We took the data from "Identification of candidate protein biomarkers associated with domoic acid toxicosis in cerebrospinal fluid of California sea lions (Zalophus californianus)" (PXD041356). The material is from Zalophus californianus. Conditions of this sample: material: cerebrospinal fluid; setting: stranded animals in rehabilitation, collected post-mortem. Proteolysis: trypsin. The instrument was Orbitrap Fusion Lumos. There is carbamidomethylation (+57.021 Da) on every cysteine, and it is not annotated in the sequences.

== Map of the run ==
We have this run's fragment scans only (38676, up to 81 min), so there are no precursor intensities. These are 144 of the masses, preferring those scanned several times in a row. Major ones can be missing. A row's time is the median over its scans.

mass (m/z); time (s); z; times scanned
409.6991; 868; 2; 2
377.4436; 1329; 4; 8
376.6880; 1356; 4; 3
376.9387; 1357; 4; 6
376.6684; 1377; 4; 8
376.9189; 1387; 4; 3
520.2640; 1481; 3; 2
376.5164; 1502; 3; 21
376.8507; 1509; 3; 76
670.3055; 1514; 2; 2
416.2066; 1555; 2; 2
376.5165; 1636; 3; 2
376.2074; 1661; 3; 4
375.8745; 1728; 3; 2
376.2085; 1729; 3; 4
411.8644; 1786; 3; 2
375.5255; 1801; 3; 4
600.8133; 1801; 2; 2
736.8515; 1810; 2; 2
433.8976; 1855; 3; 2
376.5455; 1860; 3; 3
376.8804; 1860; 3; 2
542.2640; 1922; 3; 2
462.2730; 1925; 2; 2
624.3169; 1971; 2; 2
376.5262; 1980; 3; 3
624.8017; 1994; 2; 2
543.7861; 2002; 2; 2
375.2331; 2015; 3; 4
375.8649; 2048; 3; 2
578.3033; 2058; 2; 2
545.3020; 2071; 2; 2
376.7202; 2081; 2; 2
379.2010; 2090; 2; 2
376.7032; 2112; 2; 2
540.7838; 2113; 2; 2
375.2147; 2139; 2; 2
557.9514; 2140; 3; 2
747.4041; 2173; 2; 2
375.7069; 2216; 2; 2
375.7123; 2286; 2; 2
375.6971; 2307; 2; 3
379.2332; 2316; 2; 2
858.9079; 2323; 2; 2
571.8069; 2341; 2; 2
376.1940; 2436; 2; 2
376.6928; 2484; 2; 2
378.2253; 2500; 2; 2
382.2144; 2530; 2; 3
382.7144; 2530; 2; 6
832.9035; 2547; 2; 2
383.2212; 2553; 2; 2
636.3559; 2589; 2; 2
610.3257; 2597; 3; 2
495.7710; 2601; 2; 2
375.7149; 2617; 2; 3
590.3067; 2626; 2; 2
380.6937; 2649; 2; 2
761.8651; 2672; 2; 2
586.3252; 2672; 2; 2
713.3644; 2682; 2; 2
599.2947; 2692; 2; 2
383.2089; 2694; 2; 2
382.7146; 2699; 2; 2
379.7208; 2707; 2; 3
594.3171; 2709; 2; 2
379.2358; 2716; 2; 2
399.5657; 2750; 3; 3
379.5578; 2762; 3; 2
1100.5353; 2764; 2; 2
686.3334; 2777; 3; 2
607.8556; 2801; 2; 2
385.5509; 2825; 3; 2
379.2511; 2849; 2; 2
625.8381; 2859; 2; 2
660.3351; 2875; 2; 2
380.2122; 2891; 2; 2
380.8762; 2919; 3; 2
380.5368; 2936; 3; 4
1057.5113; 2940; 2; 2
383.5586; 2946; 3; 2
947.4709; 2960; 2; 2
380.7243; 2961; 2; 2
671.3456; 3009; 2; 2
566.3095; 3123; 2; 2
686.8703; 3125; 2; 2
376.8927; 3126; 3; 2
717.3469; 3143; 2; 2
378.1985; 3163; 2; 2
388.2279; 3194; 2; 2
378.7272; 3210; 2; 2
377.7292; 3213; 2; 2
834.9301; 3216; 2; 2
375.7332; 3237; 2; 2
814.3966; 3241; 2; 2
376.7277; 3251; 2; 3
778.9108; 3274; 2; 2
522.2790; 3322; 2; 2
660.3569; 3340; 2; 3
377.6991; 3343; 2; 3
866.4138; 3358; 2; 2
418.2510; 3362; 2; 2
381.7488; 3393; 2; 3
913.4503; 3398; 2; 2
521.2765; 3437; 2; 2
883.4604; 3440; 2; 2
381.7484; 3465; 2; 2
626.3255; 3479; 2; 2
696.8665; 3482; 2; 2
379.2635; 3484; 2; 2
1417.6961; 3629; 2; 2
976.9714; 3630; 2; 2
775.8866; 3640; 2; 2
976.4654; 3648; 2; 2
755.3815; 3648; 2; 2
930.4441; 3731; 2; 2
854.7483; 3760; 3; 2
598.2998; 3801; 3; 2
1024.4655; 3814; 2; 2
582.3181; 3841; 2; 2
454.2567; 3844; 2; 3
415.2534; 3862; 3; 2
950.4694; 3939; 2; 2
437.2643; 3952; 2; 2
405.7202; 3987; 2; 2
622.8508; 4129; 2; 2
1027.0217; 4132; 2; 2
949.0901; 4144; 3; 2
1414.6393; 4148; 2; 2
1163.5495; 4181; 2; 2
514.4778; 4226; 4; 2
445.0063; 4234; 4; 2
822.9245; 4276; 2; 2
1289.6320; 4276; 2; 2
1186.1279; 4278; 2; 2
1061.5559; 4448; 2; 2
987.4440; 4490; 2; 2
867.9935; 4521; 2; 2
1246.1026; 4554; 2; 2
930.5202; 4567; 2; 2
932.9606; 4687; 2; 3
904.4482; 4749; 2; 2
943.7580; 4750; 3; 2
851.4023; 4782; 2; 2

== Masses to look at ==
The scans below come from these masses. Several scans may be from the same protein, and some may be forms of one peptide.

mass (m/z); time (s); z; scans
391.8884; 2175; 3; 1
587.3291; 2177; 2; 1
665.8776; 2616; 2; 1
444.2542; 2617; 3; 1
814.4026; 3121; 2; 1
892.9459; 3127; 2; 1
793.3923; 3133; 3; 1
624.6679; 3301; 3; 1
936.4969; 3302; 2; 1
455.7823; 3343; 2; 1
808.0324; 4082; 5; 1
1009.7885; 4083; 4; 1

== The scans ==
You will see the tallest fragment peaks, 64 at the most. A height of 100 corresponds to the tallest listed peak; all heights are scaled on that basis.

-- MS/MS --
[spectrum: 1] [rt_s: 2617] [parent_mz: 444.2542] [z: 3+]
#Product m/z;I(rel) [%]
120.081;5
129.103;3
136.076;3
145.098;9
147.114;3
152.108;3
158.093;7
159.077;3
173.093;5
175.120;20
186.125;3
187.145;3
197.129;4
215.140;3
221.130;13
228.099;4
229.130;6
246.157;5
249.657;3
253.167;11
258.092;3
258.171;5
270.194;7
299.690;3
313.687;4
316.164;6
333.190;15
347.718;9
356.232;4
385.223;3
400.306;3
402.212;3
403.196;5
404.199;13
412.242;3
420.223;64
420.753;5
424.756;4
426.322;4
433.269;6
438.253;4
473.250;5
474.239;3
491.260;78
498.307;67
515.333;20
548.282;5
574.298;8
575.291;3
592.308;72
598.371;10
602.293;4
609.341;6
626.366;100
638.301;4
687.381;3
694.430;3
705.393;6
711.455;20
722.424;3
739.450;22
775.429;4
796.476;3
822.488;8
Explained peaks:
y1 +R: 175.120
y2 +A: 246.157
y3 +S: 333.190
y4 +S: 420.223
y5 +A: 491.260
y6 +T: 592.308
y7 +L: 705.393
y11^2: 609.341
b2 +LR: 270.194
b4 +LD: 498.307
b4^2: 249.657
b5 +Q: 626.366
b5^2: 313.687
b6 +L: 739.450
b7^2 +T: 420.753
y1-17: 158.093
y2-17: 229.130
y3-17: 316.164
y4-18: 402.212
y4-17: 403.196
y5-18: 473.250
y6-18: 574.298
y7-18: 687.381
b2-17: 253.167
b6-17: 722.424
b7-18: 822.488
b7-17^2: 412.242
a5: 598.371
a6: 711.455
parent-18^3: 438.253
internal-TA-28: 145.098
internal-AS: 159.077
internal-TA: 173.093
internal-LT-28: 187.145
internal-LT-18: 197.129
internal-LT: 215.140
internal-RLD: 385.223
Best candidate: LRLDQLTASSAR [99%]
Source protein: Glial fibrillary acidic protein (LOC113907962, A0A6J2AXR3)

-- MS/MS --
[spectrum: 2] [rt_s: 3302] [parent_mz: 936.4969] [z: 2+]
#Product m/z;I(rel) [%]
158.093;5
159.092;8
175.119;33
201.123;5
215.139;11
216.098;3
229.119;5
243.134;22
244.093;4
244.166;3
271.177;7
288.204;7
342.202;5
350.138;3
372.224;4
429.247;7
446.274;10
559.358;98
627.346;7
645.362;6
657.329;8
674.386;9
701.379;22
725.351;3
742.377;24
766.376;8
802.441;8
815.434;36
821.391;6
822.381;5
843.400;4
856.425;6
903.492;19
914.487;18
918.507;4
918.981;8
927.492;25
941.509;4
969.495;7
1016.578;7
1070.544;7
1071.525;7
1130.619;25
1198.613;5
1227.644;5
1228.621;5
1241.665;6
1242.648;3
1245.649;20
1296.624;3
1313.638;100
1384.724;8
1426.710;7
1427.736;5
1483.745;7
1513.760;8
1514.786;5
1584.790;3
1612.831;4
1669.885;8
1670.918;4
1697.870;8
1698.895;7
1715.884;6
Explained peaks:
y1 +R: 175.119
y2 +L: 288.204
y4 +GT: 446.274
y5 +L: 559.358
y6 +D: 674.386
y7 +Q: 802.441
y8 +T: 903.492
y9 +L: 1016.578
y10 +N: 1130.619
y11 +D: 1245.649
y12^2 +R: 701.379
y14^2 +VE: 815.434
b2 +LE: 243.134
b3 +V: 342.202
b5 +ER: 627.346
b6 +D: 742.377
b7 +N: 856.425
b8 +L: 969.495
b9 +T: 1070.544
b10 +Q: 1198.613
b11 +D: 1313.638
b11^2: 657.329
b12 +L: 1426.710
b13 +G: 1483.745
b14 +T: 1584.790
b15 +L: 1697.870
y1-17: 158.093
y2-17: 271.177
y3-17: 372.224
y4-17: 429.247
y11-18: 1227.644
y11-17: 1228.621
y12-17: 1384.724
y13-17: 1513.760
y14-17: 1612.831
b6-17: 725.351
b11-17: 1296.624
a2: 215.139
a8: 941.509
a15: 1669.885
parent-18^2: 927.492
internal-EV-28: 201.123
internal-QD-28: 216.098
internal-EV: 229.119
internal-QD: 244.093
Best candidate: LEVERDNLTQDLGTLR [99%]
Source protein: Glial fibrillary acidic protein (LOC113907962, A0A6J2AXR3)

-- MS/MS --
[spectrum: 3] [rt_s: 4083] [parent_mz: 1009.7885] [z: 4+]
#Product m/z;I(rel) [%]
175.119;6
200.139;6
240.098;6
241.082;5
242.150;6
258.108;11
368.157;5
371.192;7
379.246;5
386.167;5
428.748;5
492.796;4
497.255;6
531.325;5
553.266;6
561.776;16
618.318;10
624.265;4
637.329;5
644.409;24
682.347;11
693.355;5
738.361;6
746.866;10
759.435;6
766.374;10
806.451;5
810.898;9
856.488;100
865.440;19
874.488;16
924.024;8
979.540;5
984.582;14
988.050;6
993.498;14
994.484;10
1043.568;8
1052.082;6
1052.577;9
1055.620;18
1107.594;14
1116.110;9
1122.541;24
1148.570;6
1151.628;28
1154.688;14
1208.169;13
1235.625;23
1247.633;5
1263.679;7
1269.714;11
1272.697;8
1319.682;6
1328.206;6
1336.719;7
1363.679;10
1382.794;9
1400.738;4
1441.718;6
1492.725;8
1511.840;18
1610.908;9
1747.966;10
Explained peaks:
y1 +R: 175.119
y5: 531.325
y6 +L: 644.409
y7 +D: 759.435
y8 +P: 856.488
y8^2: 428.748
y9 +K: 984.582
y9^2: 492.796
y10 +A: 1055.620
y11 +V: 1154.688
y12 +D: 1269.714
y13 +L: 1382.794
y14 +E: 1511.840
y15 +V: 1610.908
y16 +H: 1747.966
y16^2: 874.488
y17^2 +V: 924.024
y18^2 +Q: 988.050
y19^2 +Q: 1052.082
y20^2 +Q: 1116.110
y21^2 +A: 1151.628
y22^2 +L: 1208.169
y24^2 +EQ: 1336.719
y25^2 +Q: 1400.738
b3 +KIH: 379.246
b5 +EE: 637.329
b6 +E: 766.374
b7 +V: 865.440
b8 +Q: 993.498
b8^2: 497.255
b9 +E: 1122.541
b9^2: 561.776
b10 +L: 1235.625
b10^2: 618.318
b11 +Q: 1363.679
b11^2: 682.347
b12 +E: 1492.725
b12^2: 746.866
b13^2 +Q: 810.898
y18-17^2: 979.540
y19-17^2: 1043.568
y20-17^2: 1107.594
y23-17^2: 1263.679
y24-17^2: 1328.206
b9-17^2: 553.266
internal-AK: 200.139
internal-QE-18: 240.098
internal-LQ: 242.150
internal-QE: 258.108
internal-QEQ-18: 368.157
internal-QEL: 371.192
internal-QEQ: 386.167
y19^2+i: 1052.577
Best candidate: KIHEEEVQELQEQLAQQQVHVELDVAKPDLTAALR selected as M+1 [99%]
Source protein: Glial fibrillary acidic protein (LOC113907962, A0A6J2AXR3)

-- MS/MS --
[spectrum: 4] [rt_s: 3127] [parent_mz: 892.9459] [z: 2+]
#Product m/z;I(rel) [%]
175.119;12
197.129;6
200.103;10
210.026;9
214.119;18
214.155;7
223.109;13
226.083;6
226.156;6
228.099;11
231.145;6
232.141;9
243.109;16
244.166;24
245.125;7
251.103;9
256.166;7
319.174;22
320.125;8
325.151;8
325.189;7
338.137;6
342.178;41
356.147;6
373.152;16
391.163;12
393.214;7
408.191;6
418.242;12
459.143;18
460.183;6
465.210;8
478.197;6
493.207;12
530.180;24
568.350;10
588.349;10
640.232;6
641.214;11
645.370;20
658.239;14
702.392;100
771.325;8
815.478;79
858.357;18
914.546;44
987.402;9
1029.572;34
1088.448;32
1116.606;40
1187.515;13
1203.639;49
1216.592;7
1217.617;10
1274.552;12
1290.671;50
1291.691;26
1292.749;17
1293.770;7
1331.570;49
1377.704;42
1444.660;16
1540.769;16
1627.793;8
Explained peaks:
y1 +R: 175.119
y2 +G: 232.141
y3 +S: 319.174
y4 +V: 418.242
y6 +GL: 588.349
y7 +G: 645.370
y8 +G: 702.392
y9 +L: 815.478
y10 +V: 914.546
y11 +D: 1029.572
y12 +S: 1116.606
y13 +S: 1203.639
y14 +S: 1290.671
y15 +S: 1377.704
y16 +Y: 1540.769
y17 +S: 1627.793
internal-SY-28: 223.109
internal-SY: 251.103
internal-SYS-18: 320.125
internal-SYS: 338.137
Best candidate: RSYSSSSDVLGGGLVSGR selected as M+1 [90%]
Source protein: Glial fibrillary acidic protein (LOC113907962, A0A6J2AXR3)

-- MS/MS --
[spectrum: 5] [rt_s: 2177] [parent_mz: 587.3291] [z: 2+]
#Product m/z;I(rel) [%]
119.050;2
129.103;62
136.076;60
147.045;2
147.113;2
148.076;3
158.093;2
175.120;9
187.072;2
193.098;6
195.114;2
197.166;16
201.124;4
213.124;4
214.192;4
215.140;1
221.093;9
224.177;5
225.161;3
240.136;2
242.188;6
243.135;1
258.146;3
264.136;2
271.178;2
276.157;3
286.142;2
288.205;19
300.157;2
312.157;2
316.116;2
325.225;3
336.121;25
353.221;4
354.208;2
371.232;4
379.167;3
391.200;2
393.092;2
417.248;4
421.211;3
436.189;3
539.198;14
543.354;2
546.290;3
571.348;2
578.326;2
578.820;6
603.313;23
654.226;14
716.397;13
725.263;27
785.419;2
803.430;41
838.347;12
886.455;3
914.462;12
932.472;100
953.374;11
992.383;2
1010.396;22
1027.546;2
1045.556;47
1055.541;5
Explained peaks:
y1 +R: 175.120
y2 +I: 288.205
y3 +E: 417.248
y4 +E: 546.290
y5 +G: 603.313
y6 +L: 716.397
y7 +S: 803.430
y8 +E: 932.472
y9 +I: 1045.556
b2 +KI: 242.188
b3 +E: 371.232
b5 +SL: 571.348
b8 +GEE: 886.455
y1-17: 158.093
y2-17: 271.178
y7-18: 785.419
y8-18: 914.462
y9-18: 1027.546
b2-18: 224.177
b2-17: 225.161
b3-18: 353.221
b3-17: 354.208
a2: 214.192
a5: 543.354
parent-18^2: 578.326
parent-17^2: 578.820
internal-GE: 187.072
internal-SL: 201.124
internal-IE-28: 215.140
internal-SLG-18: 240.136
internal-IE: 243.135
internal-SLG: 258.146
internal-LGE: 300.157
internal-GEE: 316.116
Best candidate: KIESLGEEIR [99%]
Source protein: Glial fibrillary acidic protein (LOC113907962, A0A6J2AXR3)

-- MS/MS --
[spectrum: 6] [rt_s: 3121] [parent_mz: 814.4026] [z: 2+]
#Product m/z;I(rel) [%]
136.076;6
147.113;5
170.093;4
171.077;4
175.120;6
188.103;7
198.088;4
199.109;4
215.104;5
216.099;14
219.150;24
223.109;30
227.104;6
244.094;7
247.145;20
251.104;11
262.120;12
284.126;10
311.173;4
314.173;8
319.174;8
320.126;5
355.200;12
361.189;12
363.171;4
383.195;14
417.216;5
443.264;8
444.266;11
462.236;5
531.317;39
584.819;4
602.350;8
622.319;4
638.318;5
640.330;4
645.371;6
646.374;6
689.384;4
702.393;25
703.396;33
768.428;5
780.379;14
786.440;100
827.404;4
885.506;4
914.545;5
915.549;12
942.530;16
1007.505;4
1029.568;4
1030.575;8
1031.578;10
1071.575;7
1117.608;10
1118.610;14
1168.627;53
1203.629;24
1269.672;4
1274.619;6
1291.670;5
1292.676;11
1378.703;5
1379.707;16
Explained peaks:
y1 +R: 175.120
y3 +SG: 319.174
y7: 645.371
y8 +G: 702.393
y10 +VL: 914.545
y11 +D: 1029.568
y13 +SS: 1203.629
b2 +SY: 251.104
b3-18: 320.126
a2: 223.109
Imm-Y: 136.076
Best candidate: SYSSSSDVLGGGLVSGR [99%]
Source protein: Glial fibrillary acidic protein (LOC113907962, A0A6J2AXR3)

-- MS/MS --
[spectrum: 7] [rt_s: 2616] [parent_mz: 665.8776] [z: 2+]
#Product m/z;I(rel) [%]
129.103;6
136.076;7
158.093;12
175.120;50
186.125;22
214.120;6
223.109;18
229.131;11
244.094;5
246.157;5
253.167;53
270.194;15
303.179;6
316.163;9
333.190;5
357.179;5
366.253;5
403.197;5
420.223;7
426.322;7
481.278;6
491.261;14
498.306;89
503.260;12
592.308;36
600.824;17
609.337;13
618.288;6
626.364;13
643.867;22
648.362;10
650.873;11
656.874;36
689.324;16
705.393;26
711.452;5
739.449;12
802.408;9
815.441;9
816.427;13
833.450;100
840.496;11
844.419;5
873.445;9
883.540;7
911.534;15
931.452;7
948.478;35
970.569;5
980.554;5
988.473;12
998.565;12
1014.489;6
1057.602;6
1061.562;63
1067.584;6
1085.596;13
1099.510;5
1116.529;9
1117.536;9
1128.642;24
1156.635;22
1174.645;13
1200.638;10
Same neutral mass as scan 1, in a different charge state and at about the same time. Recurring here: scan 1's y1, y2, y3, y4, y5, y6, y7 and y11^2.
Explained peaks:
y1 +R: 175.120
y2 +A: 246.157
y3 +S: 333.190
y4 +S: 420.223
y5 +A: 491.261
y6 +T: 592.308
y7 +L: 705.393
y8 +Q: 833.450
y9 +D: 948.478
y10 +L: 1061.562
y11^2 +R: 609.337
b2 +LR: 270.194
b4 +LD: 498.306
b5 +Q: 626.364
b6 +L: 739.449
b7 +T: 840.496
b8 +A: 911.534
b9 +S: 998.565
b10 +S: 1085.596
b11 +A: 1156.635
y1-17: 158.093
y2-17: 229.131
y3-17: 316.163
y4-17: 403.197
y8-18: 815.441
y8-17: 816.427
y9-17: 931.452
y11-17: 1200.638
y11-17^2: 600.824
b2-17: 253.167
b3-17: 366.253
b4-17: 481.278
b9-18: 980.554
b10-18: 1067.584
a6: 711.452
a8: 883.540
a9: 970.569
a10: 1057.602
a11: 1128.642
parent-18^2: 656.874
internal-DQ: 244.094
internal-LDQ: 357.179
Best candidate: LRLDQLTASSAR [99%]
Source protein: Glial fibrillary acidic protein (LOC113907962, A0A6J2AXR3)

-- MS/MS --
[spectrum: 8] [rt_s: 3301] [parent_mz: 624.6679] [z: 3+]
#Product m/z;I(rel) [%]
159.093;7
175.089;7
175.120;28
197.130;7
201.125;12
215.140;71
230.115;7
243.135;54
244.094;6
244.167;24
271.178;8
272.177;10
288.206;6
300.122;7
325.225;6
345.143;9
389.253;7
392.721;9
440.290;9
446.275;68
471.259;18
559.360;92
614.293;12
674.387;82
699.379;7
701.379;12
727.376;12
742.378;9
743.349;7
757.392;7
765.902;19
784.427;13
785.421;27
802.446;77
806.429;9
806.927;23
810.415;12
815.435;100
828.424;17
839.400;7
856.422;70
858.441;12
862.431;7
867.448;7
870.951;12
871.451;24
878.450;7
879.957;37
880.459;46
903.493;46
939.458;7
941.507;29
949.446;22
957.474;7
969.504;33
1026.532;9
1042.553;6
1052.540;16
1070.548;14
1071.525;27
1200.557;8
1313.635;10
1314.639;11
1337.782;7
The same neutral mass as scan 2, at another charge and at about the same time. Shared peaks include scan 2's y2, y4, y5, y6, y7, y8, y12^2 and y14^2.
Explained peaks:
y1 +R: 175.120
y2 +L: 288.206
y3 +T: 389.253
y4 +G: 446.275
y5 +L: 559.360
y6 +D: 674.387
y7 +Q: 802.446
y8 +T: 903.493
y12^2: 701.379
y13^2 +E: 765.902
y14^2 +V: 815.435
y15^2 +E: 879.957
b2 +LE: 243.135
b6: 742.378
b7 +N: 856.422
b8 +L: 969.504
b9 +T: 1070.548
b11 +QD: 1313.635
y2-17: 271.178
y7-17: 785.421
y7-18^2: 392.721
y13-17^2: 757.392
y14-18^2: 806.429
y14-17^2: 806.927
y15-18^2: 870.951
y15-17^2: 871.451
b7-17: 839.400
b9-18: 1052.540
a2: 215.140
a7: 828.424
a8: 941.507
a9: 1042.553
internal-TQ: 230.115
internal-QD: 244.094
internal-TQD: 345.143
y15^2+i: 880.459
b11+i: 1314.639
Best candidate: LEVERDNLTQDLGTLR [99%]
Source protein: Glial fibrillary acidic protein (LOC113907962, A0A6J2AXR3)

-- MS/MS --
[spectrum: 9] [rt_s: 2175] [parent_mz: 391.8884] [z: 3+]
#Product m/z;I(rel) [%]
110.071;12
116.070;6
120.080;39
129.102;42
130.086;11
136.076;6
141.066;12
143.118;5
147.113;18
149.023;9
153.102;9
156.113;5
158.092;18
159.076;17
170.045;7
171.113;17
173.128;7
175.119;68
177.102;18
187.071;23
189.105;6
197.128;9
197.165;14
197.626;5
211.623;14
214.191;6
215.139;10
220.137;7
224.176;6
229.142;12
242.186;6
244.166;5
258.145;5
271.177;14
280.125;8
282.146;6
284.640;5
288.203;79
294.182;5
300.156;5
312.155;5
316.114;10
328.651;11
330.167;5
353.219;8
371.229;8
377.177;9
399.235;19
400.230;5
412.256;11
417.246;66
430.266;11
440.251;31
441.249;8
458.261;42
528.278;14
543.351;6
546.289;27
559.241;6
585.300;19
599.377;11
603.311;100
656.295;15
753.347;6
The same neutral mass as scan 5, in a different charge state and at about the same time. Shared peaks include that scan's b2, b3, y1, y2, y3, y4 and y5.
Explained peaks:
y1 +R: 175.119
y2 +I: 288.203
y3 +E: 417.246
y4 +E: 546.289
y5 +G: 603.311
b2 +KI: 242.186
b3 +E: 371.229
b4 +S: 458.261
y1-17: 158.092
y2-17: 271.177
y3-18: 399.235
y4-18: 528.278
y5-18: 585.300
b2-18: 224.176
b3-18: 353.219
b4-18: 440.251
a2: 214.191
a4: 430.266
internal-LG-28: 143.118
internal-GE-28: 159.076
internal-LG: 171.113
internal-GE: 187.071
internal-SLG: 258.145
internal-LGE-18: 282.146
internal-LGE: 300.156
internal-IES-18: 312.155
internal-GEE: 316.114
internal-IES: 330.167
Best candidate: KIESLGEEIR [99%]
Source protein: Glial fibrillary acidic protein (LOC113907962, A0A6J2AXR3)

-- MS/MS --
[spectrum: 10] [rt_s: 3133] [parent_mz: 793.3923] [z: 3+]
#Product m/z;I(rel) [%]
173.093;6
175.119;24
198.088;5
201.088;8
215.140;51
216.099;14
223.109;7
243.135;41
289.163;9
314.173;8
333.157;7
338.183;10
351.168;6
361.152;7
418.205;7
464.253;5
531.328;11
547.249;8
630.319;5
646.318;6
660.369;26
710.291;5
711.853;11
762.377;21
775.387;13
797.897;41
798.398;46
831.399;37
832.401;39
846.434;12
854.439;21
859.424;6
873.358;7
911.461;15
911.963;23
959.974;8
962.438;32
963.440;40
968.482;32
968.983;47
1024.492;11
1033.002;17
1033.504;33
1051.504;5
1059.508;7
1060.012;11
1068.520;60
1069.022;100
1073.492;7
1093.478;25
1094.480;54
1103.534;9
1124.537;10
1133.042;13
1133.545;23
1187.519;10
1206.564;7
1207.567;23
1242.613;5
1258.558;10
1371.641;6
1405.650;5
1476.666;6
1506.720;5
Explained peaks:
y1 +R: 175.119
y5: 531.328
y6 +E: 660.369
y8 +AD: 846.434
y10 +QE: 1103.534
y11^2 +R: 630.319
y12^2 +Y: 711.853
y13^2 +T: 762.377
y14^2 +A: 797.897
y15^2 +L: 854.439
y16^2 +N: 911.461
y17^2 +N: 968.482
y18^2 +E: 1033.002
y19^2 +A: 1068.520
y20^2 +E: 1133.042
b2 +LE: 243.135
b3 +A: 314.173
y11-17: 1242.613
y13-17: 1506.720
y17-17^2: 959.974
y18-17^2: 1024.492
y19-18^2: 1059.508
y19-17^2: 1060.012
y20-17^2: 1124.537
a2: 215.140
internal-AT: 173.093
internal-EA: 201.088
y14^2+i: 798.398
y16^2+i: 911.963
y17^2+i: 968.983
y18^2+i: 1033.504
y19^2+i: 1069.022
y20^2+i: 1133.545
Best candidate: LEAENNLATYRQEADEATLAR [99%]
Source protein: Glial fibrillary acidic protein (LOC113907962, A0A6J2AXR3)
Probably co-isolated: NTLANSLYCPDYR, 2+, precursor 793.87. Ions: b2 216.099, y2 338.183, y5 710.291, y6 873.358, y9 1187.519, y10 1258.558, y11 1371.641

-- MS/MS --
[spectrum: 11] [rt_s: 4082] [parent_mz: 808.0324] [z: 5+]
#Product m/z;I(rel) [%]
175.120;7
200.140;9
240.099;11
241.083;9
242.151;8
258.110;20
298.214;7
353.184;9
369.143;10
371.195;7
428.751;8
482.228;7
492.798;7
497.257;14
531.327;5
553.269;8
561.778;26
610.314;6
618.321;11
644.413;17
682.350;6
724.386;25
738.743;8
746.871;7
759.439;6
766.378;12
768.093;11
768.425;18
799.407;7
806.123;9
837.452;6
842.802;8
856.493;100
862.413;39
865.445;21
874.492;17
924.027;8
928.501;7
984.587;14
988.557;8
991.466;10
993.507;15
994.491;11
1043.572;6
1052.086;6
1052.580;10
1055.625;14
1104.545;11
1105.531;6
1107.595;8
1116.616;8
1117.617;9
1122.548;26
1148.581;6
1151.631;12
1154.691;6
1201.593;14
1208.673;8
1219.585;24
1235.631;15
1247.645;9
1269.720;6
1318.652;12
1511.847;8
Explained peaks:
y1 +R: 175.120
y5: 531.327
y6 +L: 644.413
y7 +D: 759.439
y8 +P: 856.493
y8^2: 428.751
y9 +K: 984.587
y9^2: 492.798
y10 +A: 1055.625
y11 +V: 1154.691
y12 +D: 1269.720
y14 +EL: 1511.847
y16^2 +HV: 874.492
y17^2 +V: 924.027
y19^2 +QQ: 1052.086
y21^2 +AQ: 1151.631
y21^3: 768.093
b6: 766.378
b7 +V: 865.445
b8 +Q: 993.507
b8^2: 497.257
b9 +E: 1122.548
b9^2: 561.778
b10 +L: 1235.631
b10^2: 618.321
b11^2 +Q: 682.350
b12^2 +E: 746.871
y19-17^2: 1043.572
y20-17^2: 1107.595
b9-18: 1104.545
b9-17^2: 553.269
b22-17^2: 1318.652
a7: 837.452
internal-AK: 200.140
internal-QE-18: 240.099
internal-LQ: 242.151
internal-QE: 258.110
internal-QEL-18: 353.184
internal-QEL: 371.195
y21^3+i: 768.425
y19^2+i: 1052.580
Best candidate: KIHEEEVQELQEQLAQQQVHVELDVAKPDLTAALR selected as M+1 [95%]
Source protein: Glial fibrillary acidic protein (LOC113907962, A0A6J2AXR3)

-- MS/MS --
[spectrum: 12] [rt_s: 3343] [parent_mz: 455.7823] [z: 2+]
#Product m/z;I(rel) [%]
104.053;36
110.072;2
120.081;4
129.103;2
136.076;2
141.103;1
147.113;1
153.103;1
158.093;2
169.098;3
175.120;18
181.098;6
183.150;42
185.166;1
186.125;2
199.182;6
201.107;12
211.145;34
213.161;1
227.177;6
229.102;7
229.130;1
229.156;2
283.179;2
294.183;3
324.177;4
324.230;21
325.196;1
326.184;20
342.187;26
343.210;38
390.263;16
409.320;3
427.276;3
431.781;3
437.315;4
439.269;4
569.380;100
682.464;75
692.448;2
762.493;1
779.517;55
Explained peaks:
y1 +R: 175.120
y3 +PA: 343.210
y5 +LL: 569.380
y6 +L: 682.464
y7 +P: 779.517
y7^2: 390.263
b2 +MP: 229.102
b3 +L: 342.187
y1-17: 158.093
y2-17: 229.130
y3-17: 326.184
y4-17: 439.269
y7-17: 762.493
b3-18: 324.177
a2: 201.107
internal-PA-28: 141.103
internal-PA: 169.098
internal-PL-28: 183.150
internal-LL-28: 199.182
internal-PL: 211.145
internal-LL: 227.177
internal-PLL: 324.230
internal-PLLL: 437.315
Imm-M: 104.053
Best candidate: MPLLLPAR [99%]
Source protein: Glial fibrillary acidic protein (LOC113907962, A0A6J2AXR3)

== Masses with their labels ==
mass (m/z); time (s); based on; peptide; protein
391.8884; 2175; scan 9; KIESLGEEIR; Glial fibrillary acidic protein (A0A6J2AXR3)
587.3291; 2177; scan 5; KIESLGEEIR; Glial fibrillary acidic protein (A0A6J2AXR3)
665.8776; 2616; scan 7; LRLDQLTASSAR; Glial fibrillary acidic protein (A0A6J2AXR3)
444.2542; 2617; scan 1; LRLDQLTASSAR; Glial fibrillary acidic protein (A0A6J2AXR3)
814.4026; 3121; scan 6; SYSSSSDVLGGGLVSGR; Glial fibrillary acidic protein (A0A6J2AXR3)
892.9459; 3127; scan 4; RSYSSSSDVLGGGLVSGR selected as M+1; Glial fibrillary acidic protein (A0A6J2AXR3)
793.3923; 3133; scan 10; LEAENNLATYRQEADEATLAR; Glial fibrillary acidic protein (A0A6J2AXR3)
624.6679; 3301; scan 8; LEVERDNLTQDLGTLR; Glial fibrillary acidic protein (A0A6J2AXR3)
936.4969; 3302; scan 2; LEVERDNLTQDLGTLR; Glial fibrillary acidic protein (A0A6J2AXR3)
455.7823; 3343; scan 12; MPLLLPAR; Glial fibrillary acidic protein (A0A6J2AXR3)
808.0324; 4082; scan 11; KIHEEEVQELQEQLAQQQVHVELDVAKPDLTAALR selected as M+1; Glial fibrillary acidic protein (A0A6J2AXR3)
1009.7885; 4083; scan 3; KIHEEEVQELQEQLAQQQVHVELDVAKPDLTAALR selected as M+1; Glial fibrillary acidic protein (A0A6J2AXR3)

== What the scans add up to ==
- Scans 1, 2, 3, 4, 5, 6, 7, 8, 9, 10, 11 and 12: 8 peptides of Glial fibrillary acidic protein (LOC113907962, A0A6J2AXR3). These scans cover residues 12-29, 44-51, 127-154, 165-185, 191-200 and 204-238 of its 474 residues.